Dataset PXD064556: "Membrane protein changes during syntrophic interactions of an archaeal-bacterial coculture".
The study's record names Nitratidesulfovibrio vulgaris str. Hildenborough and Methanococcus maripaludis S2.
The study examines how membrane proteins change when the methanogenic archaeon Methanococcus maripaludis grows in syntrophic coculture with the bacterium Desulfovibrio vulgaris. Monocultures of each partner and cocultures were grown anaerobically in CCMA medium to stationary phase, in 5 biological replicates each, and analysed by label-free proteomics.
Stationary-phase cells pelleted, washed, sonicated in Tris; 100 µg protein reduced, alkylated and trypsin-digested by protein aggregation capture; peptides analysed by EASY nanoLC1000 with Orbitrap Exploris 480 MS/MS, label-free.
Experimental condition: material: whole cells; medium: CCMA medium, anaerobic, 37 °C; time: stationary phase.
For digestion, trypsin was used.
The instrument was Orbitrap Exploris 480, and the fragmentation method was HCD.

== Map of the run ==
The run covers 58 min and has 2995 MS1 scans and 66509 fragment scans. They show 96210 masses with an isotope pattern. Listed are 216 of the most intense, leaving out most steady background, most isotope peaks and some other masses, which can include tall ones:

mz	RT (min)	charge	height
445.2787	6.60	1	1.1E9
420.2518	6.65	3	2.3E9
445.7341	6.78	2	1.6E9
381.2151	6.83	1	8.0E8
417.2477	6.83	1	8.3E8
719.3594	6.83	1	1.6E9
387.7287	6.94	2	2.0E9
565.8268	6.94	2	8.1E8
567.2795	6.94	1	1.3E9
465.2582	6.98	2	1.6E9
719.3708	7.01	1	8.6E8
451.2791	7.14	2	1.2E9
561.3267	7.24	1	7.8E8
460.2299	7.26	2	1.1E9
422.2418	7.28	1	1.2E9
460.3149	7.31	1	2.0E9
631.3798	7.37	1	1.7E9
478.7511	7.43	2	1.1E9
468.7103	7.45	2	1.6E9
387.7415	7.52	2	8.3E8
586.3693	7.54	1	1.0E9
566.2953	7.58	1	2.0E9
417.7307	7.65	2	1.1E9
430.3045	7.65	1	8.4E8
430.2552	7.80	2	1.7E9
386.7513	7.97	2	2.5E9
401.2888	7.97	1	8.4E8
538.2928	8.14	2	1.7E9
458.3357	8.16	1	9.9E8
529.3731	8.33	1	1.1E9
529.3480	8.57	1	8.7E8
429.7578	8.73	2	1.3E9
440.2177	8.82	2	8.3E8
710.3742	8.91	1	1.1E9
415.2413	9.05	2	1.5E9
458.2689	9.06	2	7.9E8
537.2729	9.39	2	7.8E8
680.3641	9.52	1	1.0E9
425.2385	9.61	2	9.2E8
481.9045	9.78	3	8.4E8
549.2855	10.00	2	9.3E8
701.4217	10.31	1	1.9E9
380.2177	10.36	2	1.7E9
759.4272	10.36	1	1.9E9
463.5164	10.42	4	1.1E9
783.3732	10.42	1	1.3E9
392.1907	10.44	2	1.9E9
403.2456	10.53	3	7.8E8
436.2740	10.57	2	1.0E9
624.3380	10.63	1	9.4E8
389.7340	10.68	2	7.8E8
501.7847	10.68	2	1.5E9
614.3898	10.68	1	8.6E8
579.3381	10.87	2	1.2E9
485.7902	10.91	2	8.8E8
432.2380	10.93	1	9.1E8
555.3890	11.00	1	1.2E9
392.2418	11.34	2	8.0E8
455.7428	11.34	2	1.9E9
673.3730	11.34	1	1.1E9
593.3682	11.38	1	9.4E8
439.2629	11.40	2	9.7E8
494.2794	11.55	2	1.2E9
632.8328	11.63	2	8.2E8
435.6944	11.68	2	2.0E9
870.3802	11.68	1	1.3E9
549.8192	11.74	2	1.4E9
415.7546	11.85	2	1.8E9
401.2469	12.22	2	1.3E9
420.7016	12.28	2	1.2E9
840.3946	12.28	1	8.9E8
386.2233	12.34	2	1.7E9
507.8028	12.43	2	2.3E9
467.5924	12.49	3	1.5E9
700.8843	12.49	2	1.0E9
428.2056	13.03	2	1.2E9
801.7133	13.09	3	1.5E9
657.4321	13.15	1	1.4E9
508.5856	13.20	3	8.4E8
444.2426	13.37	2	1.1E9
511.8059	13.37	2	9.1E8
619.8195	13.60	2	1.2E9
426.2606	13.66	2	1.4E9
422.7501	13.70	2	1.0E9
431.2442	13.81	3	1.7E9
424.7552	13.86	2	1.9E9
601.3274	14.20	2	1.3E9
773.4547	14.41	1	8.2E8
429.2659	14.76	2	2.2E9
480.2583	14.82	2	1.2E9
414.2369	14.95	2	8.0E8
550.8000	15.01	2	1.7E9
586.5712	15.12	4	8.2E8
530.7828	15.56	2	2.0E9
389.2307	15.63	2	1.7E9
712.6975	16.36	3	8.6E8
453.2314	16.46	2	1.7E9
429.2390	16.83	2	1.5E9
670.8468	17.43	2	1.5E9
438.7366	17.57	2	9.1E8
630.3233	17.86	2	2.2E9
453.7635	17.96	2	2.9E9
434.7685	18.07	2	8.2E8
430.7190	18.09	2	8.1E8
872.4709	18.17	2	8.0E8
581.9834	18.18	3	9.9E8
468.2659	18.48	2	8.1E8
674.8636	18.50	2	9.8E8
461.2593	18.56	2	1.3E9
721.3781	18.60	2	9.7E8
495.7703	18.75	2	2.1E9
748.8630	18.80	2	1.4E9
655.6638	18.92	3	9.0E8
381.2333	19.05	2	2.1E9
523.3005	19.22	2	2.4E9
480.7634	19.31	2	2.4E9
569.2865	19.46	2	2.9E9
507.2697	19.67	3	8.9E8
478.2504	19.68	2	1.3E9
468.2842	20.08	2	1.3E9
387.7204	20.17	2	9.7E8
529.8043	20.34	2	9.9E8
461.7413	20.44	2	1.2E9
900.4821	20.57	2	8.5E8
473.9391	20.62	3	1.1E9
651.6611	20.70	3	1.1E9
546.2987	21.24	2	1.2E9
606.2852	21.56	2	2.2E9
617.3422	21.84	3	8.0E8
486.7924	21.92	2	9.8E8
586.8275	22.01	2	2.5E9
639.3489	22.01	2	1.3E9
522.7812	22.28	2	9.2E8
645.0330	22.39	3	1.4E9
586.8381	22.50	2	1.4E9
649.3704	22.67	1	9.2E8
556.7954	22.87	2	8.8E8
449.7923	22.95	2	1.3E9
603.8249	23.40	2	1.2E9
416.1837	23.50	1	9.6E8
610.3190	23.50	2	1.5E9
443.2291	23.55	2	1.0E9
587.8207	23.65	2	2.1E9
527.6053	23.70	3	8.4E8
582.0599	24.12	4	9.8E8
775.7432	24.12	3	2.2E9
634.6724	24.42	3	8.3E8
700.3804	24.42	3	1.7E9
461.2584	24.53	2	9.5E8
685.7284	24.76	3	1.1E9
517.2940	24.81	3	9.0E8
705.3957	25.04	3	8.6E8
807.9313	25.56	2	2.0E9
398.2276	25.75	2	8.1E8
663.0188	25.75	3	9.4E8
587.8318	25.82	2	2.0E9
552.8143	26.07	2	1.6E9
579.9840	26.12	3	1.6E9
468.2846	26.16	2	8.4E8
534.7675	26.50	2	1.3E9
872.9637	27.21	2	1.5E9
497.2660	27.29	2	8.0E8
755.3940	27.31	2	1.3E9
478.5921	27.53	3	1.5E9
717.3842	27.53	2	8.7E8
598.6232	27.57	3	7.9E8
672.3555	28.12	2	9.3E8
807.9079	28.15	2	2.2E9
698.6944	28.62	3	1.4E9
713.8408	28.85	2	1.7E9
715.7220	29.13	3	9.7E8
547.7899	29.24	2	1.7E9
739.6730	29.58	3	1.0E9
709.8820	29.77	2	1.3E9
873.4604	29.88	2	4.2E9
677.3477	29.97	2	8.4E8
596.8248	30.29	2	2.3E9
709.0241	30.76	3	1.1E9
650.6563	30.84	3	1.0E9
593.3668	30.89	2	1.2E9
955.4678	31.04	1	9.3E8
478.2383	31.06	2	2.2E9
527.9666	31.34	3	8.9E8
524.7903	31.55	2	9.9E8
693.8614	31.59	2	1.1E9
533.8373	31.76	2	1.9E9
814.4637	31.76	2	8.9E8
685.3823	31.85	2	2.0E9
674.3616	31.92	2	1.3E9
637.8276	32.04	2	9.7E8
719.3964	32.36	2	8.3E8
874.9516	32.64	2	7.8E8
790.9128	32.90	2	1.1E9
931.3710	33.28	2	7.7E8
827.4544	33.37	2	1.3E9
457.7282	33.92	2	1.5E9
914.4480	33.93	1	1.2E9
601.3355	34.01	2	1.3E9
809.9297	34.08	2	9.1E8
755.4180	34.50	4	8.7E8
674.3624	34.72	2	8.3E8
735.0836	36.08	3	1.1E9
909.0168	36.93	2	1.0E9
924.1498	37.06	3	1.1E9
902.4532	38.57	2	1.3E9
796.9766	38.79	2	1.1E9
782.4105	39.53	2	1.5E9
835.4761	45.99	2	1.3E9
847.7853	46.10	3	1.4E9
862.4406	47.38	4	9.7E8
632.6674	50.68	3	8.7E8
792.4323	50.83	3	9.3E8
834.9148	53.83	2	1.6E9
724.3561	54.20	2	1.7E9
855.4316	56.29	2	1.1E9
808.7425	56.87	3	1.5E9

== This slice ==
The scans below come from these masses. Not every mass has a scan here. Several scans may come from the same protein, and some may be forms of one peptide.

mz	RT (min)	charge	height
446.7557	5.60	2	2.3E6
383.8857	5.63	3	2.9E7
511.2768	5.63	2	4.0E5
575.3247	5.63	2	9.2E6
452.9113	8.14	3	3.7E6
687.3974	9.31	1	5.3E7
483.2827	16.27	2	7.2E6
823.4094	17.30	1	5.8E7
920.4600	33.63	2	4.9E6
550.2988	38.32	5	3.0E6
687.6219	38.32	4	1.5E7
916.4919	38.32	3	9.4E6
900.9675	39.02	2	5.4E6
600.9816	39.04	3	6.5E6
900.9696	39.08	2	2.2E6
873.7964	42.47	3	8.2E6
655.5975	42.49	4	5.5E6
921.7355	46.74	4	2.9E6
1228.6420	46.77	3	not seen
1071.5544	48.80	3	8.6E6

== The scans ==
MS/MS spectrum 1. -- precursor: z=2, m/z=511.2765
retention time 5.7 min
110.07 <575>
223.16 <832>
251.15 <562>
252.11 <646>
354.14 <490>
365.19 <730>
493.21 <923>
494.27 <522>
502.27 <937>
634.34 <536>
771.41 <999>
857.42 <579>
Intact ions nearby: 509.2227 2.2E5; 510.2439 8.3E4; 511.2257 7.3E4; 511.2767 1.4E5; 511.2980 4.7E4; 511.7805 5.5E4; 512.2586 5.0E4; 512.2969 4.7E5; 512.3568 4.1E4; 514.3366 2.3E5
Explained peaks:
m/z 634.34: y5
m/z 771.41: y6
m/z 251.15: b2
m/z 365.19: b6-17^2
m/z 857.42: b7-18
m/z 223.16: a2
m/z 502.27: parent-18^2
m/z 110.07: imm. H
Hits: {"HIHTEKEK": "very low, 30%"}

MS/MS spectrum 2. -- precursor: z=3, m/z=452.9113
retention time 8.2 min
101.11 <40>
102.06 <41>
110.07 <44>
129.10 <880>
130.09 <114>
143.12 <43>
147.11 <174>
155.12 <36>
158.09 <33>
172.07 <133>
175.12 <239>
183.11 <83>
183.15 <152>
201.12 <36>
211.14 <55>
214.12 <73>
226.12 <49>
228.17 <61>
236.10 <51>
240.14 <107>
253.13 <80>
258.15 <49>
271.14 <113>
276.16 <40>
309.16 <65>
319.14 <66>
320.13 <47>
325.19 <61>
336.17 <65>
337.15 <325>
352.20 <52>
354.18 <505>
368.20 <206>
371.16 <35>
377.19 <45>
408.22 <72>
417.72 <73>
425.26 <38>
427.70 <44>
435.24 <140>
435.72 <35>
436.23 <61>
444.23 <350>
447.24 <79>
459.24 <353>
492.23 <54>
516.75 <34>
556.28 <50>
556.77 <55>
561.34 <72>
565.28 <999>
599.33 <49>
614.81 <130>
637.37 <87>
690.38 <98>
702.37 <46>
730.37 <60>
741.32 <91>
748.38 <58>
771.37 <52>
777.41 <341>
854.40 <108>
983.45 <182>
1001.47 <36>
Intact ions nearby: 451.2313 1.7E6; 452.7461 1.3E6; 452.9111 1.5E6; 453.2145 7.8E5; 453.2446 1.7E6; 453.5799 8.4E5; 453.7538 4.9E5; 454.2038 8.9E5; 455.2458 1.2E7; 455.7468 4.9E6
Explained peaks:
m/z 147.11: y1
m/z 276.16: y2
m/z 459.24: y7^2
m/z 516.75: y8^2
m/z 565.28: y9^2
m/z 377.19: y9^3
m/z 614.81: y10^2
m/z 228.17: b2
m/z 129.10: y1-18
m/z 130.09: y1-17
m/z 258.15: y2-18
m/z 556.28: y9-18^2
m/z 556.77: y9-17^2
m/z 211.14: b2-17
m/z 101.11: a1
m/z 447.24: parent-17^3
m/z 741.32: internal PDNREE
m/z 102.06: imm. E
Hits: {"KVPDNREELEK": "high, 99%"}

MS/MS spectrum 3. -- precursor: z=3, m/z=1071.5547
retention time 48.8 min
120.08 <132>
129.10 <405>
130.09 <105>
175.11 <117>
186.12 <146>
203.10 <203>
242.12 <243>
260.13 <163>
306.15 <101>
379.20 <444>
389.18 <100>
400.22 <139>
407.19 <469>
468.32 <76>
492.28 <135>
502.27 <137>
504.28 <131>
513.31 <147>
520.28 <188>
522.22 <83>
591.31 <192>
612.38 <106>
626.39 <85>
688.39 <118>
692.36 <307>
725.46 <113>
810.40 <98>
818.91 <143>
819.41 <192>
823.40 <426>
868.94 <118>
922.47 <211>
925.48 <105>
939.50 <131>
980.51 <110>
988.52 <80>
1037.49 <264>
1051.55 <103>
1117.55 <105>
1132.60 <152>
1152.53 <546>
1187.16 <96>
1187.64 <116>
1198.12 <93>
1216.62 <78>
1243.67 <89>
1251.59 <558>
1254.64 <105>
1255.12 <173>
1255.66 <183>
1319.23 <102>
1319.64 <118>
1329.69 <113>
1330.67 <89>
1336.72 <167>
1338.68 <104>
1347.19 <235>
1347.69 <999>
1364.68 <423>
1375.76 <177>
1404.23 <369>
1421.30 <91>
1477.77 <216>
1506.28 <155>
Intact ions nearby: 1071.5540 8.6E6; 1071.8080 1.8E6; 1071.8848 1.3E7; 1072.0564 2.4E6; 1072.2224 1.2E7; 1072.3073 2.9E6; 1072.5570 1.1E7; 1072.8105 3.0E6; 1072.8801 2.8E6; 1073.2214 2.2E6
Explained peaks:
m/z 504.28: y5
m/z 591.31: y6
m/z 692.36: y7
m/z 823.40: y8
m/z 922.47: y9
m/z 1037.49: y10
m/z 1152.53: y11
m/z 1251.59: y12
m/z 1364.68: y13
m/z 1477.77: y14
m/z 988.52: y19^2
m/z 1254.64: y24^2
m/z 1347.19: y26^2
m/z 203.10: b2
m/z 260.13: b3
m/z 407.19: b4
m/z 520.28: b5
m/z 819.41: b8
m/z 818.91: b16^2
m/z 129.10: y1-18
m/z 130.09: y1-17
m/z 1338.68: y26-17^2
m/z 242.12: b3-18
m/z 389.18: b4-18
m/z 502.27: b5-18
m/z 1319.64: b13-17
m/z 810.40: b16-17^2
m/z 175.11: a2
m/z 379.20: a4
m/z 492.28: a5
m/z 186.12: internal GK
m/z 306.15: internal TGF
m/z 400.22: internal VGKD
m/z 120.08: imm. F
Hits: {"TTGFIGQNMSSIVGKDVIIVDDVMTSGNSVK": "high, 99%"}

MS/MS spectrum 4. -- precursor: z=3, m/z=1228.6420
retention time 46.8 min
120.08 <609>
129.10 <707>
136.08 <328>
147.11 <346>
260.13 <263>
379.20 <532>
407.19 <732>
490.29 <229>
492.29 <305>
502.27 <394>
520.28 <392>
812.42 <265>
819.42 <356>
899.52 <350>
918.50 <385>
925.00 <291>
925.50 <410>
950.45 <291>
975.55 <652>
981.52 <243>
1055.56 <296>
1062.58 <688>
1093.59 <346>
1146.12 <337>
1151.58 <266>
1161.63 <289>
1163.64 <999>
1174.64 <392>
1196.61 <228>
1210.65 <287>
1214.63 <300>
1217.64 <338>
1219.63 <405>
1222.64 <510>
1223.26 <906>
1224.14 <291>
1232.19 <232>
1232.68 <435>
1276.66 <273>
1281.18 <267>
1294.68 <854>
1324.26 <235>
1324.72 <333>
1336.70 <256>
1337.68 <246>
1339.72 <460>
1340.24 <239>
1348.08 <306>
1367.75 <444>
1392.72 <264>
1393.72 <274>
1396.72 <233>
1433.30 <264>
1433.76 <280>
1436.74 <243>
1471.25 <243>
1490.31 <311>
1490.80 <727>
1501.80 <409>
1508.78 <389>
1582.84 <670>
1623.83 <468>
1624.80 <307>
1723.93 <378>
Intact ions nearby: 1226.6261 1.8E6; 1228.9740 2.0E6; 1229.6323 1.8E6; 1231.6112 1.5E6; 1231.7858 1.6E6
Relative to scan 3, this peptide measures about 471.26 Da heavier. The peaks in common include scan 3's b3, b4, b5 and b8. Moved by the same mass: that scan's y5 to 975.55 (y9 here), y6 to 1062.58 (y10 here), y7 to 1163.64 (y11 here), y8 to 1294.68 (y12 here), y9 to 1393.72 (y13 here).
Explained peaks:
m/z 147.11: y1
m/z 490.29: y4
m/z 975.55: y9
m/z 1062.58: y10
m/z 1163.64: y11
m/z 1294.68: y12
m/z 1393.72: y13
m/z 1508.78: y14
m/z 1623.83: y15
m/z 812.42: y15^2
m/z 918.50: y17^2
m/z 1146.12: y21^2
m/z 1174.64: y22^2
m/z 1224.14: y23^2
m/z 1367.75: y26^2
m/z 1490.31: y28^2
m/z 1582.84: y30^2
m/z 260.13: b3
m/z 407.19: b4
m/z 520.28: b5
m/z 819.42: b8
m/z 950.45: b9
m/z 925.00: b18^2
m/z 981.52: b19^2
m/z 129.10: y1-18
m/z 1276.66: y12-18
m/z 502.27: b5-18
m/z 379.20: a4
m/z 492.29: a5
m/z 1222.64: parent-18^3
m/z 120.08: imm. F
m/z 925.50: b18^2 13C
m/z 1490.80: y28^2 13C
Hits: {"TTGFIGQNMSSIVGKDVIIVDDVMTSGNSVKETIK": "high, 99%"}

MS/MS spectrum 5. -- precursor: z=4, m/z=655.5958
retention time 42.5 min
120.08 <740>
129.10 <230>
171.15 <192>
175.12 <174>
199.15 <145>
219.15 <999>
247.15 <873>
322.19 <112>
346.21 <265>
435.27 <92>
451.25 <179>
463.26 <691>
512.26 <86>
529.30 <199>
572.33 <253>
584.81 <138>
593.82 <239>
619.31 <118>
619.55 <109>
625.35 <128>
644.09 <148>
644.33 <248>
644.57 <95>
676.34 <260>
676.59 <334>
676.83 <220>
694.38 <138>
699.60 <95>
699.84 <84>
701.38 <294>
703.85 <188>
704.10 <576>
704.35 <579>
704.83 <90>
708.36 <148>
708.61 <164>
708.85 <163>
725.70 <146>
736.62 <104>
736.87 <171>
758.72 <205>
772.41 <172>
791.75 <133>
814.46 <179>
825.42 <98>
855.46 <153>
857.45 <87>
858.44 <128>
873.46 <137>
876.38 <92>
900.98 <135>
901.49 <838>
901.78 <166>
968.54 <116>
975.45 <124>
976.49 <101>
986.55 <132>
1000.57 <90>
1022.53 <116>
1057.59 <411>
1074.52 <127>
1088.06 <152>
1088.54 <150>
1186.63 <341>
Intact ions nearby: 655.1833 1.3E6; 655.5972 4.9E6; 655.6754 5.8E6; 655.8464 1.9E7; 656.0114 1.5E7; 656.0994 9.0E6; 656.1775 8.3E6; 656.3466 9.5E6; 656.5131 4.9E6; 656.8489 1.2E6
Explained peaks:
m/z 175.12: y1
m/z 322.19: y2
m/z 435.27: y3
m/z 572.33: y4
m/z 701.38: y5
m/z 814.46: y6
m/z 901.49: y7
m/z 451.25: y7^2
m/z 1000.57: y8
m/z 1057.59: y9
m/z 529.30: y9^2
m/z 1186.63: y10
m/z 593.82: y10^2
m/z 857.45: y15^2
m/z 1022.53: y18^2
m/z 1088.06: y19^2
m/z 725.70: y19^3
m/z 758.72: y20^3
m/z 791.75: y21^3
m/z 247.15: b2
m/z 346.21: b3
m/z 584.81: y10-18^2
m/z 708.85: b13-17^2
m/z 219.15: a2
m/z 171.15: internal VV-28
m/z 199.15: internal VV
m/z 120.08: imm. F
Hits: {"VFVVMDKSGIDEIEGVSIEHLFR": "high, 99%"}

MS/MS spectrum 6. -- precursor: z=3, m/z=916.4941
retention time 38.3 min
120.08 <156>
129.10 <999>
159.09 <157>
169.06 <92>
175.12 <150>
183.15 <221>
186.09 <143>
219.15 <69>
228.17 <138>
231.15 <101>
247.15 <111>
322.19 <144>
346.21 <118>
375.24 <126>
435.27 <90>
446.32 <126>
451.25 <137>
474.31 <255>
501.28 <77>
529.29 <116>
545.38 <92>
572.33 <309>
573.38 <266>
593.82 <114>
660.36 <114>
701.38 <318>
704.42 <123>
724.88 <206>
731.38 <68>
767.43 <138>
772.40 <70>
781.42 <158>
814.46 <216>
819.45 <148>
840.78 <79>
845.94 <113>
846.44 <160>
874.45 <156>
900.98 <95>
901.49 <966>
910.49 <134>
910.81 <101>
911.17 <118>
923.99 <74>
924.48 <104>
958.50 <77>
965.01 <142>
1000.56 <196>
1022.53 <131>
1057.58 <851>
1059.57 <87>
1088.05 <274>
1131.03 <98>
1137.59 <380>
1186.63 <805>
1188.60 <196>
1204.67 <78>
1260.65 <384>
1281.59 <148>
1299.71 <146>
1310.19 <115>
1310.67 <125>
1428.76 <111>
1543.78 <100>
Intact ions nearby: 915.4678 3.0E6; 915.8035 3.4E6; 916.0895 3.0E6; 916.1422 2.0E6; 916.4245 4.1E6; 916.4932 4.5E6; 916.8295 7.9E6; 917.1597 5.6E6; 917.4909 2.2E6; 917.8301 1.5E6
Against scan 5, the neutral mass is about 128.11 Da heavier. The peaks in common include that scan's y7^2, y8, y9, y9^2, y10, y10^2, y18^2 and y19^2. Moved by the same mass: scan 5's b2 to 375.24 (b3 here), b3 to 474.31 (b4 here).
Explained peaks:
m/z 175.12: y1
m/z 322.19: y2
m/z 435.27: y3
m/z 572.33: y4
m/z 701.38: y5
m/z 814.46: y6
m/z 901.49: y7
m/z 451.25: y7^2
m/z 1000.56: y8
m/z 1057.58: y9
m/z 529.29: y9^2
m/z 1186.63: y10
m/z 593.82: y10^2
m/z 1299.71: y11
m/z 1428.76: y12
m/z 1543.78: y13
m/z 772.40: y13^2
m/z 965.01: y17^2
m/z 1022.53: y18^2
m/z 1088.05: y19^2
m/z 1137.59: y20^2
m/z 1260.65: y22^2
m/z 1310.19: y23^2
m/z 228.17: b2
m/z 375.24: b3
m/z 474.31: b4
m/z 573.38: b5
m/z 704.42: b6
m/z 819.45: b7
m/z 1204.67: b11
m/z 660.36: b12^2
m/z 724.88: b13^2
m/z 781.42: b14^2
m/z 845.94: b15^2
m/z 874.45: b16^2
m/z 923.99: b17^2
m/z 958.50: b18-18^2
m/z 446.32: a4
m/z 545.38: a5
m/z 910.49: parent-18^3
m/z 910.81: parent-17^3
m/z 219.15: internal VF-28
m/z 247.15: internal VF
m/z 346.21: internal VFV
m/z 120.08: imm. F
m/z 846.44: b15^2 13C
m/z 924.48: b17^2 13C
Hits: {"KVFVVMDKSGIDEIEGVSIEHLFR": "high, 99%"}

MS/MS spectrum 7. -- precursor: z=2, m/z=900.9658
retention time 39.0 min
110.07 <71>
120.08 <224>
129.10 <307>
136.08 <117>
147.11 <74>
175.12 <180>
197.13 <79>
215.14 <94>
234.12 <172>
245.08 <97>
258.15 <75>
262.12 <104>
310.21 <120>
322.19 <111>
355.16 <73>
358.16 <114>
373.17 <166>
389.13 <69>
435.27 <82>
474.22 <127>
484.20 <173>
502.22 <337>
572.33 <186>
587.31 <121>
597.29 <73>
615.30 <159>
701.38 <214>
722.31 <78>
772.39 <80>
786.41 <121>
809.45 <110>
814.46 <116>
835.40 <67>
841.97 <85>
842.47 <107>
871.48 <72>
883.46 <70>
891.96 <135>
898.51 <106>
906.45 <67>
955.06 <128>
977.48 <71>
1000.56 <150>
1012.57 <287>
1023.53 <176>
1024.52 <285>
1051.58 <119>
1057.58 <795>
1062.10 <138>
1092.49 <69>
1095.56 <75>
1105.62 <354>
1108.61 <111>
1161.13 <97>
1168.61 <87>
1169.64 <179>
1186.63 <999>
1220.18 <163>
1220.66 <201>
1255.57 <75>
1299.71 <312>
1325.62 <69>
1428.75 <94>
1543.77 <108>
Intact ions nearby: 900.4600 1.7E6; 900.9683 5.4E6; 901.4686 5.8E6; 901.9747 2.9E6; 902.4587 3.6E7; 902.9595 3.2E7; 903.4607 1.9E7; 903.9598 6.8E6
Compared with scan 5, the neutral mass is about 818.44 Da lighter. Shared peaks include that scan's y2, y3, y4, y5, y6, y8, y9 and y10.
Explained peaks:
m/z 175.12: y1
m/z 322.19: y2
m/z 435.27: y3
m/z 572.33: y4
m/z 701.38: y5
m/z 814.46: y6
m/z 1000.56: y8
m/z 1057.58: y9
m/z 1186.63: y10
m/z 1299.71: y11
m/z 1428.75: y12
m/z 772.39: y13^2
m/z 258.15: b3
m/z 373.17: b4
m/z 502.22: b5
m/z 615.30: b6
m/z 1168.61: y10-18
m/z 355.16: b4-18
m/z 484.20: b5-18
m/z 597.29: b6-18
m/z 474.22: a5
m/z 587.31: a6
m/z 891.96: parent-18^2
m/z 245.08: internal DE
m/z 358.16: internal IDE
m/z 110.07: imm. H
m/z 120.08: imm. F
Hits: {"SGIDEIEGVSIEHLFR": "high, 99%"}
Further peaks fit a co-eluting peptide: ERAPELLLEGPLQYDAAIDM[+15.9949]DVAR/3 at m/z 901.13, with y6 722.31, b7 809.45, y7 835.40, y8 906.45, y9 977.48, b9 1051.58, b10 1108.61, y11 1255.57

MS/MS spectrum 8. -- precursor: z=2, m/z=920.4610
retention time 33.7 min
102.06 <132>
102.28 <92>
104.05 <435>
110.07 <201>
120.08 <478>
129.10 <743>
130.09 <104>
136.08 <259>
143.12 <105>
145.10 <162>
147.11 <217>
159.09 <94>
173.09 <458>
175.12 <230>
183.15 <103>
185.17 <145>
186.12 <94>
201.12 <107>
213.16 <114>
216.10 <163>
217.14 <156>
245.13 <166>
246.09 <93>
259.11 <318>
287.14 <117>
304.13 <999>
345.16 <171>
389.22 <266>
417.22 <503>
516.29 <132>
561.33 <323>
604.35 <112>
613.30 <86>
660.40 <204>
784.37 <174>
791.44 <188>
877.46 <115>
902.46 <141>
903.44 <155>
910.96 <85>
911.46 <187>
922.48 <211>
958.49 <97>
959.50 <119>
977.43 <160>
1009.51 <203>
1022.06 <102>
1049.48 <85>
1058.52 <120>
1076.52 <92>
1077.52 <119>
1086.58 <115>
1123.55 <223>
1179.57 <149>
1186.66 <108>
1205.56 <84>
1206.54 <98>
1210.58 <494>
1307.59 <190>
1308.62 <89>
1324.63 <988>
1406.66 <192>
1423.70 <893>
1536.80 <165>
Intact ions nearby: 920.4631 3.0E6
Explained peaks:
m/z 147.11: y1
m/z 561.33: y5
m/z 660.40: y6
m/z 791.44: y7
m/z 922.48: y8
m/z 1009.51: y9
m/z 1123.55: y10
m/z 1210.58: y11
m/z 1324.63: y12
m/z 1423.70: y13
m/z 173.09: b2
m/z 304.13: b3
m/z 417.22: b4
m/z 516.29: b5
m/z 1049.48: b10
m/z 129.10: y1-18
m/z 130.09: y1-17
m/z 1406.66: y13-17
m/z 613.30: b6-17
m/z 145.10: a2
m/z 389.22: a4
m/z 911.46: parent-18^2
m/z 185.17: internal IV-28
m/z 213.16: internal IV
m/z 217.14: internal MI-28
m/z 245.13: internal MI
m/z 104.05: imm. M
Hits: {"TAMIVNSNSMMVSDLVK": "high, 99%"}

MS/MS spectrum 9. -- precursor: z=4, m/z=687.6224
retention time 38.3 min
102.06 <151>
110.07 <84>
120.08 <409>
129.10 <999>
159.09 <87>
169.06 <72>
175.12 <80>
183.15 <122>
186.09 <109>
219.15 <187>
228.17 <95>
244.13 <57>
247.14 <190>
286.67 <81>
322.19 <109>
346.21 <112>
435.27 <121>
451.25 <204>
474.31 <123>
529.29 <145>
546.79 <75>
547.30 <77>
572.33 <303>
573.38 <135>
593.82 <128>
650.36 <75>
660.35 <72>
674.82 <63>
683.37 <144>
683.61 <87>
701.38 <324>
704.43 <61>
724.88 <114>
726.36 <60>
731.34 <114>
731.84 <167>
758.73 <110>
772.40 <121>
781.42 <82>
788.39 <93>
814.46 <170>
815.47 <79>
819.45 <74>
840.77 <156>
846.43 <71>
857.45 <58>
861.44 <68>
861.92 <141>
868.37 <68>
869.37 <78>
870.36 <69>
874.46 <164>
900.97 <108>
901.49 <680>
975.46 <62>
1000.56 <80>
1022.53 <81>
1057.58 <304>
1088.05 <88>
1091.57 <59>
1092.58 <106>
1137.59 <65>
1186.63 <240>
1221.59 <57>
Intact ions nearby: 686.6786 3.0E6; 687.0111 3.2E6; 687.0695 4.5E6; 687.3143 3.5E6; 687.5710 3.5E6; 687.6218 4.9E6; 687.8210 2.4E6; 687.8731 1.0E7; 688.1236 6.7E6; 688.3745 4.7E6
The same neutral mass as scan 6, at another charge and at about the same time. Recurring here: scan 6's y9, y9^2, y10, y10^2, y13^2, y18^2, y19^2 and y20^2.
Explained peaks:
m/z 175.12: y1
m/z 322.19: y2
m/z 435.27: y3
m/z 572.33: y4
m/z 286.67: y4^2
m/z 701.38: y5
m/z 814.46: y6
m/z 901.49: y7
m/z 451.25: y7^2
m/z 1000.56: y8
m/z 1057.58: y9
m/z 529.29: y9^2
m/z 1186.63: y10
m/z 593.82: y10^2
m/z 650.36: y11^2
m/z 772.40: y13^2
m/z 857.45: y15^2
m/z 900.97: y16^2
m/z 1022.53: y18^2
m/z 1088.05: y19^2
m/z 1137.59: y20^2
m/z 758.73: y20^3
m/z 840.77: y22^3
m/z 228.17: b2
m/z 474.31: b4
m/z 573.38: b5
m/z 704.43: b6
m/z 819.45: b7
m/z 660.35: b12^2
m/z 724.88: b13^2
m/z 781.42: b14^2
m/z 874.46: b16^2
m/z 683.37: parent-17^4
m/z 219.15: internal VF-28
m/z 244.13: internal DK
m/z 247.14: internal VF
m/z 346.21: internal VFV
m/z 102.06: imm. E
m/z 110.07: imm. H
m/z 120.08: imm. F
Hits: {"KVFVVMDKSGIDEIEGVSIEHLFR": "high, 99%"}

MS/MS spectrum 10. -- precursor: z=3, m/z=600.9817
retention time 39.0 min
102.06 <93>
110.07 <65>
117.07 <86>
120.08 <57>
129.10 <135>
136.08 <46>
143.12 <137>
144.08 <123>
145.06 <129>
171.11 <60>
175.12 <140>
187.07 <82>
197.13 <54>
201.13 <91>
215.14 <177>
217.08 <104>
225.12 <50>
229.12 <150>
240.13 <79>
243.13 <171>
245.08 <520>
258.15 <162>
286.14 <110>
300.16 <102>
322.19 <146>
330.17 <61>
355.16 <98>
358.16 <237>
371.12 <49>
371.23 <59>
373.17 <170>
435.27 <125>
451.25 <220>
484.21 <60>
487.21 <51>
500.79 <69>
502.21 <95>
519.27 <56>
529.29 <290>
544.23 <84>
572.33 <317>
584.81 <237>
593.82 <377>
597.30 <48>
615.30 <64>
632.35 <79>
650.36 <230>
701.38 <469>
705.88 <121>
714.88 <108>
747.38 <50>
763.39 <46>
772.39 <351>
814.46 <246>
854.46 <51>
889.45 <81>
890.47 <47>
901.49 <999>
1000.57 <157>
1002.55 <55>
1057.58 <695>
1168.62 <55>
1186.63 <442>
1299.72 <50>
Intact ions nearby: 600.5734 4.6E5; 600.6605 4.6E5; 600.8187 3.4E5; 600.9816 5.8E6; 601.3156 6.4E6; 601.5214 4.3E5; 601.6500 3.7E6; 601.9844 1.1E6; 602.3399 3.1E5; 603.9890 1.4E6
Same neutral mass as scan 7, at another charge and at about the same time. The peaks in common include scan 7's y4, y5, y6, y8, y9, y10, y11 and y13^2.
Explained peaks:
m/z 175.12: y1
m/z 322.19: y2
m/z 435.27: y3
m/z 572.33: y4
m/z 701.38: y5
m/z 814.46: y6
m/z 901.49: y7
m/z 451.25: y7^2
m/z 1000.57: y8
m/z 500.79: y8^2
m/z 1057.58: y9
m/z 529.29: y9^2
m/z 1186.63: y10
m/z 593.82: y10^2
m/z 1299.72: y11
m/z 650.36: y11^2
m/z 714.88: y12^2
m/z 772.39: y13^2
m/z 145.06: b2
m/z 258.15: b3
m/z 373.17: b4
m/z 502.21: b5
m/z 615.30: b6
m/z 1168.62: y10-18
m/z 584.81: y10-18^2
m/z 705.88: y12-18^2
m/z 763.39: y13-18^2
m/z 240.13: b3-18
m/z 355.16: b4-18
m/z 484.21: b5-18
m/z 117.07: a2
m/z 143.12: internal GI-28
m/z 171.11: internal GI
m/z 187.07: internal EG
m/z 201.13: internal SI
m/z 215.14: internal EI-28
m/z 217.08: internal DE-28
m/z 225.12: internal EI-18
m/z 229.12: internal ID
m/z 243.13: internal EI
m/z 245.08: internal DE
m/z 286.14: internal GID
m/z 300.16: internal IEG
m/z 330.17: internal SIE
m/z 358.16: internal IDE
m/z 487.21: internal DEIE
m/z 102.06: imm. E
m/z 110.07: imm. H
m/z 120.08: imm. F
Hits: {"SGIDEIEGVSIEHLFR": "high, 99%"}

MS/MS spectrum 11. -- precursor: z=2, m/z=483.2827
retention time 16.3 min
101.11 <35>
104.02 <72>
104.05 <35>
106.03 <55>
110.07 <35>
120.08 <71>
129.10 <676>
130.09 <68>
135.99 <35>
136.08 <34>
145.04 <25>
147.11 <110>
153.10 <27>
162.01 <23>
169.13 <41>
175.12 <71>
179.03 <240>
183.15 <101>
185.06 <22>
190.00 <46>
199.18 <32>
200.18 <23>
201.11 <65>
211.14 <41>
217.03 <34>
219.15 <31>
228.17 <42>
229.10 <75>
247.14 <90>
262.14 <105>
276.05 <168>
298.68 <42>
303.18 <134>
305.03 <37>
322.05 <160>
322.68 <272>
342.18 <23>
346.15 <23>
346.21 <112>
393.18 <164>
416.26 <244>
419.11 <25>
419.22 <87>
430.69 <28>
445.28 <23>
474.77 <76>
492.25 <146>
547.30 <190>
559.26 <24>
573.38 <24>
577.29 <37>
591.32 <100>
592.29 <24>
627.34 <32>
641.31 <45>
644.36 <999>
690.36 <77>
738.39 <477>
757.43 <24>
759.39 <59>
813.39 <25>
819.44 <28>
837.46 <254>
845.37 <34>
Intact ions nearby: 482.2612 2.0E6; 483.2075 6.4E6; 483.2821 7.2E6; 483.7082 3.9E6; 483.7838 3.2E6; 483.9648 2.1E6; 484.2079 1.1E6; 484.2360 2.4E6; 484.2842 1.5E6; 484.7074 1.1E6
Compared with scan 6, the neutral mass is about 1781.91 Da lighter. The peaks in common include that scan's b2, b5 and b7.
Explained peaks:
m/z 147.11: y1
m/z 262.14: y2
m/z 393.18: y3
m/z 492.25: y4
m/z 591.32: y5
m/z 738.39: y6
m/z 837.46: y7
m/z 228.17: b2
m/z 573.38: b5
m/z 819.44: b7
m/z 129.10: y1-18
m/z 130.09: y1-17
m/z 211.14: b2-17
m/z 101.11: a1
m/z 200.18: a2
m/z 474.77: parent-17^2
m/z 346.15: internal VMD
m/z 346.21: internal VFV
m/z 445.28: internal VFVV
m/z 104.05: imm. M
m/z 120.08: imm. F
Hits: {"KVFVVMDK": "high, 99%"}

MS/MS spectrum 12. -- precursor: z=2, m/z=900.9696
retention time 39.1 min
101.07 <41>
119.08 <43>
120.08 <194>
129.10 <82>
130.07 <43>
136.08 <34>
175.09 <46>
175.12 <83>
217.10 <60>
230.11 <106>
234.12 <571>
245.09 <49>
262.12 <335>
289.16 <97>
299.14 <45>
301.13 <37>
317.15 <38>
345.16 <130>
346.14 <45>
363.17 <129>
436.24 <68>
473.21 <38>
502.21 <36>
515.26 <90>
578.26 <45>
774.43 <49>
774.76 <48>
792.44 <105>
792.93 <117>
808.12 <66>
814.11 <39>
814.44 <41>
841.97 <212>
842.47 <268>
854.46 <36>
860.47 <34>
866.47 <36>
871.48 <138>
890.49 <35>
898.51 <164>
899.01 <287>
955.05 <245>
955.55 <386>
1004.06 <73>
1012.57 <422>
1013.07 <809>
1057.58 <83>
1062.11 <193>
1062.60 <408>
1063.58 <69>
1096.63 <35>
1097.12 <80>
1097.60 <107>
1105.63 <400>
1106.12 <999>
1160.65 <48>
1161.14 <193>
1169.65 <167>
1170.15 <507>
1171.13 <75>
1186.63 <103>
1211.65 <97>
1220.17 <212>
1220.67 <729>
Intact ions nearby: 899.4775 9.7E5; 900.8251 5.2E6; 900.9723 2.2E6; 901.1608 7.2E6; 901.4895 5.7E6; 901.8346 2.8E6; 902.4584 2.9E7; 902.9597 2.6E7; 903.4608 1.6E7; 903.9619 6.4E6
Same neutral mass as scan 10, at another charge and at about the same time. The peaks in common include scan 10's b5, y1, y9 and y10.
Explained peaks:
m/z 175.12: y1
m/z 1057.58: y9
m/z 1186.63: y10
m/z 502.21: b5
m/z 120.08: imm. F
Hits: {"SGIDEIEGVSIEHLFR": "fairly high, 90%"}
Further peaks fit a co-eluting peptide: NFTQSVDLIVNLKELDLSRPENR/3 at m/z 900.83, with b2 262.12, y2 289.16, b3 363.17, y4 515.26, b5 578.26, y7 871.48

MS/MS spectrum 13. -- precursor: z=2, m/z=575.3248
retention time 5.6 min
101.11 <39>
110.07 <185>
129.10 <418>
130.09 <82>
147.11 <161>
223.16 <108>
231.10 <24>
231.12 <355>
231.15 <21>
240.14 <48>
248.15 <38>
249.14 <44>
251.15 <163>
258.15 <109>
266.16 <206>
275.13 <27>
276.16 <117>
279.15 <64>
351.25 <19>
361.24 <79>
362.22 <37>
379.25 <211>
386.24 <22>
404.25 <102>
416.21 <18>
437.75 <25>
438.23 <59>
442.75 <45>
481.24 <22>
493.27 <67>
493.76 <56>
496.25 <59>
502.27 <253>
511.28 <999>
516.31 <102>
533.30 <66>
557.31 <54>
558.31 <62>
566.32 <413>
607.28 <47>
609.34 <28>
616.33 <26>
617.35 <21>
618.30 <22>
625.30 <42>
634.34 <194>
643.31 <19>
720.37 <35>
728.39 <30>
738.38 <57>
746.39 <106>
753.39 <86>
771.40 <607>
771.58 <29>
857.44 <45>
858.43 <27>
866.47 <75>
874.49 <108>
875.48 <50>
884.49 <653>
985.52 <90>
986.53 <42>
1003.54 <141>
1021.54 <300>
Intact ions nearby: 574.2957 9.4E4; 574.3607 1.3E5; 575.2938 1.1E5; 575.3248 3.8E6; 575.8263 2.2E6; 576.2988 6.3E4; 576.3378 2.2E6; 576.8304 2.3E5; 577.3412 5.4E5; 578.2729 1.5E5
Explained peaks:
m/z 147.11: y1
m/z 276.16: y2
m/z 404.25: y3
m/z 533.30: y4
m/z 634.34: y5
m/z 771.40: y6
m/z 884.49: y7
m/z 442.75: y7^2
m/z 1021.54: y8
m/z 511.28: y8^2
m/z 266.16: b2
m/z 379.25: b3
m/z 516.31: b4
m/z 617.35: b5
m/z 746.39: b6
m/z 874.49: b7
m/z 437.75: b7^2
m/z 1003.54: b8
m/z 502.27: b8^2
m/z 129.10: y1-18
m/z 130.09: y1-17
m/z 258.15: y2-18
m/z 386.24: y3-18
m/z 616.33: y5-18
m/z 753.39: y6-18
m/z 866.47: y7-18
m/z 248.15: b2-18
m/z 249.14: b2-17
m/z 361.24: b3-18
m/z 362.22: b3-17
m/z 728.39: b6-18
m/z 985.52: b8-18
m/z 493.27: b8-18^2
m/z 493.76: b8-17^2
m/z 101.11: a1
m/z 351.25: a3
m/z 566.32: parent-18^2
m/z 223.16: internal HI-28
m/z 231.10: internal TE
m/z 251.15: internal HI
m/z 481.24: internal IHTE
m/z 496.25: internal HTEK
m/z 110.07: imm. H
Hits: {"KHIHTEKEK": "high, 99%"}

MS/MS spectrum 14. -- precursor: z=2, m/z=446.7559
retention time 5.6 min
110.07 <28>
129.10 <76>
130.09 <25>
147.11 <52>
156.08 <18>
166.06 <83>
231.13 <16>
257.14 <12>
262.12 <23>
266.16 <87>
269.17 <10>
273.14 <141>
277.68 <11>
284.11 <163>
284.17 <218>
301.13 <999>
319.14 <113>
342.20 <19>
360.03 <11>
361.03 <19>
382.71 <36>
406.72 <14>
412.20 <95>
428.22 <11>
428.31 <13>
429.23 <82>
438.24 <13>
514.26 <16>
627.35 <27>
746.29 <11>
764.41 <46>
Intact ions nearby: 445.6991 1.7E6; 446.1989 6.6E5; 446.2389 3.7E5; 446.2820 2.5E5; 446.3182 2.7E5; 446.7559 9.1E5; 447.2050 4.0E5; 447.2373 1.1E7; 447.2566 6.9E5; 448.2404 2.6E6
Compared with scan 13, this peptide measures about 257.14 Da lighter. Shared peaks include that scan's b2 and y1. Moved by the same mass, divided by the ion's charge: that scan's y6 to 514.26 (y4 here), y7 to 627.35 (y5 here), y8 to 764.41 (y6 here), y8^2 to 382.71 (y6^2 here).
Explained peaks:
m/z 147.11: y1
m/z 514.26: y4
m/z 627.35: y5
m/z 764.41: y6
m/z 382.71: y6^2
m/z 266.16: b2
m/z 129.10: y1-18
m/z 130.09: y1-17
m/z 438.24: parent-17^2
m/z 110.07: imm. H
Hits: {"KHIHTEK": "fairly high, 90%"}

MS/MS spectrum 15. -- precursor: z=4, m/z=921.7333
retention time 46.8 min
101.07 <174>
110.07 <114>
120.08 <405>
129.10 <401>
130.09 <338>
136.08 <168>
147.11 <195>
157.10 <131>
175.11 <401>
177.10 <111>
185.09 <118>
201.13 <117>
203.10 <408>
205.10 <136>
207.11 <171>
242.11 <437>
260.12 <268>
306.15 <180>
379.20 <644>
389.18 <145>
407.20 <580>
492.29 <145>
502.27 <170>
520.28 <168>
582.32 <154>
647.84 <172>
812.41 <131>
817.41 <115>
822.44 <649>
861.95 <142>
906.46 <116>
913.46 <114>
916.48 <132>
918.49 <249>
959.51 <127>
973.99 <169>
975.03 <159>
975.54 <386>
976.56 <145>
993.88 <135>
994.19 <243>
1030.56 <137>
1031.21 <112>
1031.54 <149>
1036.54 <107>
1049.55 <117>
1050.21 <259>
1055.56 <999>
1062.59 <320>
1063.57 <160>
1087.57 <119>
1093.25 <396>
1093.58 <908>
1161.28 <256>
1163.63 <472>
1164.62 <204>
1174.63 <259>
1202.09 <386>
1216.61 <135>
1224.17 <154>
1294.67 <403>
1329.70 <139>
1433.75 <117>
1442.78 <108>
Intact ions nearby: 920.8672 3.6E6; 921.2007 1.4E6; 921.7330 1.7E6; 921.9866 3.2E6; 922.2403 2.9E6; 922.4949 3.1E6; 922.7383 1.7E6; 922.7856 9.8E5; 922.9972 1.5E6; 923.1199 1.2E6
Same neutral mass as scan 4, at another charge and at about the same time. Recurring here: that scan's y9, y10, y11, y12, y15^2, y17^2, y22^2 and y23^2.
Explained peaks:
m/z 147.11: y1
m/z 975.54: y9
m/z 1062.59: y10
m/z 1163.63: y11
m/z 582.32: y11^2
m/z 1294.67: y12
m/z 647.84: y12^2
m/z 812.41: y15^2
m/z 861.95: y16^2
m/z 918.49: y17^2
m/z 975.03: y18^2
m/z 1174.63: y22^2
m/z 1224.17: y23^2
m/z 1036.54: y29^3
m/z 1055.56: y30^3
m/z 1093.25: y31^3
m/z 1161.28: y33^3
m/z 203.10: b2
m/z 260.12: b3
m/z 407.20: b4
m/z 520.28: b5
m/z 129.10: y1-18
m/z 130.09: y1-17
m/z 185.09: b2-18
m/z 242.11: b3-18
m/z 389.18: b4-18
m/z 502.27: b5-18
m/z 916.48: b18-17^2
m/z 175.11: a2
m/z 379.20: a4
m/z 492.29: a5
m/z 157.10: internal VG
m/z 177.10: internal GF-28
m/z 201.13: internal SI
m/z 205.10: internal GF
m/z 306.15: internal TGF
m/z 101.07: imm. Q
m/z 120.08: imm. F
m/z 1093.58: y31^3 13C
Hits: {"TTGFIGQNMSSIVGKDVIIVDDVMTSGNSVKETIK": "fairly high, 90%"}

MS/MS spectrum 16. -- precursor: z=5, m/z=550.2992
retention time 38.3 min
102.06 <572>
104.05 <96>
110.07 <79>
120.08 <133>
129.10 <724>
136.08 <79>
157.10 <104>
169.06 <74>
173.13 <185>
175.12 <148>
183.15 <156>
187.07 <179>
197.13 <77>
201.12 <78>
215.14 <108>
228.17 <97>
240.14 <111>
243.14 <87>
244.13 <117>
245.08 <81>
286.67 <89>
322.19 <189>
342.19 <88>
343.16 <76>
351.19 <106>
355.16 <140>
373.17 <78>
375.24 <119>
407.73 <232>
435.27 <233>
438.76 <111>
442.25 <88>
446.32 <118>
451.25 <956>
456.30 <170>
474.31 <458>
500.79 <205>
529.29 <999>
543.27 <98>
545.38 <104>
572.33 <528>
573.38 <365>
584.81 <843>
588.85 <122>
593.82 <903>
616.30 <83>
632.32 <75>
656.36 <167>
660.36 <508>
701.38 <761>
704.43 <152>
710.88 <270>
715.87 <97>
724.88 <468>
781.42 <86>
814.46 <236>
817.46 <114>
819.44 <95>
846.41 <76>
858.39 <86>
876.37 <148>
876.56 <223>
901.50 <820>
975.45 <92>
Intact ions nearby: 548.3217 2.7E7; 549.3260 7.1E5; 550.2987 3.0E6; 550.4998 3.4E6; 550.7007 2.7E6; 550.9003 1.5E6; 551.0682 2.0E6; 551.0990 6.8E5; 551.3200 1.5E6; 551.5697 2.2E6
Same neutral mass as scan 6, in a different charge state and at about the same time. Recurring here: scan 6's y3, y4, y5, y6, y7, y7^2, y9^2 and y10^2.
Explained peaks:
m/z 175.12: y1
m/z 322.19: y2
m/z 435.27: y3
m/z 572.33: y4
m/z 286.67: y4^2
m/z 701.38: y5
m/z 351.19: y5^2
m/z 814.46: y6
m/z 407.73: y6^2
m/z 901.50: y7
m/z 451.25: y7^2
m/z 500.79: y8^2
m/z 529.29: y9^2
m/z 593.82: y10^2
m/z 228.17: b2
m/z 375.24: b3
m/z 474.31: b4
m/z 573.38: b5
m/z 704.43: b6
m/z 819.44: b7
m/z 660.36: b12^2
m/z 724.88: b13^2
m/z 781.42: b14^2
m/z 342.19: y5-18^2
m/z 442.25: y7-18^2
m/z 584.81: y10-18^2
m/z 456.30: b4-18
m/z 715.87: b13-18^2
m/z 446.32: a4
m/z 545.38: a5
m/z 129.10: internal GV-28
m/z 157.10: internal GV
m/z 169.06: internal EG-18
m/z 173.13: internal SI-28
m/z 187.07: internal EG
m/z 201.12: internal SI
m/z 215.14: internal EI-28
m/z 243.14: internal EI
m/z 244.13: internal DK
m/z 245.08: internal DE
m/z 373.17: internal SGID
m/z 102.06: imm. E
m/z 104.05: imm. M
m/z 110.07: imm. H
m/z 120.08: imm. F
Hits: {"KVFVVMDKSGIDEIEGVSIEHLFR": "high, 99%"}

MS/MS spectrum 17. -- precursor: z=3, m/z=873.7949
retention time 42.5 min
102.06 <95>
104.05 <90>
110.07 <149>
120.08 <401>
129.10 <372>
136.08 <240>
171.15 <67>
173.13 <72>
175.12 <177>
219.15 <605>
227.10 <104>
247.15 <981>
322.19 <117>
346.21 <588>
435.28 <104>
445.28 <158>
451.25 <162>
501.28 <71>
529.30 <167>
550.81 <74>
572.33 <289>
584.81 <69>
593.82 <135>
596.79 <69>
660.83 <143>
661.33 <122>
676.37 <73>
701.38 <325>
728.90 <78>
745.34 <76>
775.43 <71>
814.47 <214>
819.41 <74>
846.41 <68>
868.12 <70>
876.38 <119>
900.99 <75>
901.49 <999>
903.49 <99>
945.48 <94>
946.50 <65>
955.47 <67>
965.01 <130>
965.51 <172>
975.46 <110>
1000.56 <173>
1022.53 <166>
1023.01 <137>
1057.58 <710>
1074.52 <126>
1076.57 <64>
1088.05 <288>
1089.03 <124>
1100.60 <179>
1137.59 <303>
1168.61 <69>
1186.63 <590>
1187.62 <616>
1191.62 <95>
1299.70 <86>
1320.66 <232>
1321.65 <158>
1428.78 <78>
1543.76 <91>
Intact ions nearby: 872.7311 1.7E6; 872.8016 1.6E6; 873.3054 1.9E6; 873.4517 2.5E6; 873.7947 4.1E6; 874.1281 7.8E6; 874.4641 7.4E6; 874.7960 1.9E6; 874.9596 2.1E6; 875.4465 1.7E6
The same neutral mass as scan 5, at another charge and at about the same time. Recurring here: that scan's y7^2, y8, y9, y9^2, y10, y10^2, y18^2 and y19^2.
Explained peaks:
m/z 175.12: y1
m/z 322.19: y2
m/z 435.28: y3
m/z 572.33: y4
m/z 701.38: y5
m/z 814.47: y6
m/z 901.49: y7
m/z 451.25: y7^2
m/z 1000.56: y8
m/z 1057.58: y9
m/z 529.30: y9^2
m/z 1186.63: y10
m/z 593.82: y10^2
m/z 1299.70: y11
m/z 1428.78: y12
m/z 1543.76: y13
m/z 965.01: y17^2
m/z 1022.53: y18^2
m/z 1088.05: y19^2
m/z 1137.59: y20^2
m/z 247.15: b2
m/z 346.21: b3
m/z 445.28: b4
m/z 1076.57: b10
m/z 1191.62: b11
m/z 1320.66: b12
m/z 660.83: b12^2
m/z 1168.61: y10-18
m/z 584.81: y10-18^2
m/z 945.48: b9-18
m/z 219.15: a2
m/z 868.12: parent-17^3
m/z 102.06: imm. E
m/z 104.05: imm. M
m/z 110.07: imm. H
m/z 120.08: imm. F
m/z 965.51: y17^2 13C
m/z 1187.62: y10 13C
Hits: {"VFVVMDKSGIDEIEGVSIEHLFR": "high, 99%"}

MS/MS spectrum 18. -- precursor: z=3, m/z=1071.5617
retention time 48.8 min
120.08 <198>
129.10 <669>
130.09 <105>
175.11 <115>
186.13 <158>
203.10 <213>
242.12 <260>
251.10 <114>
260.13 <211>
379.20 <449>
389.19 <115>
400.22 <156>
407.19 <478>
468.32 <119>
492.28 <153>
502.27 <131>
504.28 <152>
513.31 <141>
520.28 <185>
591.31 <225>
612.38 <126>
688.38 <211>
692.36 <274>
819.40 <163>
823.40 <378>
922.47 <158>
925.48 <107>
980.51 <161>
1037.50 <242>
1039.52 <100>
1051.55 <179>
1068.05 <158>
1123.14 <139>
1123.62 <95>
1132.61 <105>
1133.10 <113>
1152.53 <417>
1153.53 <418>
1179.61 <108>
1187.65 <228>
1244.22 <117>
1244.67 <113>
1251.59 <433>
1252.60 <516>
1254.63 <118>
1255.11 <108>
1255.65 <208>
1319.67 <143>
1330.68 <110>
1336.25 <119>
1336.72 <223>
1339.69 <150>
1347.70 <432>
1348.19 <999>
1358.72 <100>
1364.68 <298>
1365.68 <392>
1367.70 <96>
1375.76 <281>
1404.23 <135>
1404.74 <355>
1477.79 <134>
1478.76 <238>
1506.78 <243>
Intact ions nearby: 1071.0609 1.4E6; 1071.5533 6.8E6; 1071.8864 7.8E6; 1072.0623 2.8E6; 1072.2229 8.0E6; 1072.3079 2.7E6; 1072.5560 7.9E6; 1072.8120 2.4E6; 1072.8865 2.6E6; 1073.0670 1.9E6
The same precursor as scan 3 and at about the same time. Shared peaks include that scan's y6, y7, y8, y9, y10, y11, y12 and y13.
Explained peaks:
m/z 504.28: y5
m/z 591.31: y6
m/z 692.36: y7
m/z 823.40: y8
m/z 922.47: y9
m/z 1037.50: y10
m/z 1152.53: y11
m/z 1251.59: y12
m/z 1364.68: y13
m/z 203.10: b2
m/z 260.13: b3
m/z 407.19: b4
m/z 520.28: b5
m/z 819.40: b8
m/z 129.10: y1-18
m/z 130.09: y1-17
m/z 242.12: b3-18
m/z 389.19: b4-18
m/z 502.27: b5-18
m/z 175.11: a2
m/z 379.20: a4
m/z 492.28: a5
m/z 400.22: internal VGKD
m/z 120.08: imm. F
m/z 1153.53: y11 13C
m/z 1252.60: y12 13C
m/z 1365.68: y13 13C
Hits: {"TTGFIGQNMSSIVGKDVIIVDDVMTSGNSVK": "fairly high, 90%"}

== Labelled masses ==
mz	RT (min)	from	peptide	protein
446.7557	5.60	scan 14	KHIHTEK	gfcR
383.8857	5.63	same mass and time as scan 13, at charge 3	KHIHTEKEK	gfcR
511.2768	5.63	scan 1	HIHTEKEK (only a guess)	gfcR, if the peptide is right
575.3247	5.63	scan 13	KHIHTEKEK	gfcR
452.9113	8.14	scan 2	KVPDNREELEK	Molybdenum cofactor biosynthesis protein:MoeA N-terminal region, domain I and II:MoeA C-terminal, domain IV (Q6LWT7)
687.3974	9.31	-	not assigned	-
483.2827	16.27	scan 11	KVFVVMDK	gfcR
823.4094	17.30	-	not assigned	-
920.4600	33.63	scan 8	TAMIVNSNSMMVSDLVK	Molybdenum cofactor biosynthesis protein:MoeA N-terminal region, domain I and II:MoeA C-terminal, domain IV (Q6LWT7)
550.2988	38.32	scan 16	KVFVVMDKSGIDEIEGVSIEHLFR	gfcR
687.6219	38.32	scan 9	KVFVVMDKSGIDEIEGVSIEHLFR	gfcR
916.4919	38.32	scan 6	KVFVVMDKSGIDEIEGVSIEHLFR	gfcR
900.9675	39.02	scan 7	SGIDEIEGVSIEHLFR	gfcR
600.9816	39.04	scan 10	SGIDEIEGVSIEHLFR	gfcR
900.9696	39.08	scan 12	SGIDEIEGVSIEHLFR	gfcR
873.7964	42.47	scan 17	VFVVMDKSGIDEIEGVSIEHLFR	gfcR
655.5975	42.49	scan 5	VFVVMDKSGIDEIEGVSIEHLFR	gfcR
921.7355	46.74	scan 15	TTGFIGQNMSSIVGKDVIIVDDVMTSGNSVKETIK	gfcR
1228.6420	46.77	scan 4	TTGFIGQNMSSIVGKDVIIVDDVMTSGNSVKETIK	gfcR
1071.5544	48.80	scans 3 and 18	TTGFIGQNMSSIVGKDVIIVDDVMTSGNSVK	gfcR

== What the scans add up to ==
- Scans 2 and 8: 2 peptides of Molybdenum cofactor biosynthesis protein:MoeA N-terminal region, domain I and II:MoeA C-terminal, domain IV (MMP1619, Q6LWT7, Methanococcus maripaludis). These scans cover residues 202-218 and 229-239 of its 402 residues.
- Scans 3, 4, 5, 6, 7, 9, 10, 11, 12, 13, 14, 15, 16, 17 and 18: 8 peptides of Transcriptional regulator GfcR (gfcR, Q6M139, Methanococcus maripaludis). These scans cover residues 121-164 and 174-197 of its 205 residues. Scan 1 may belong here too.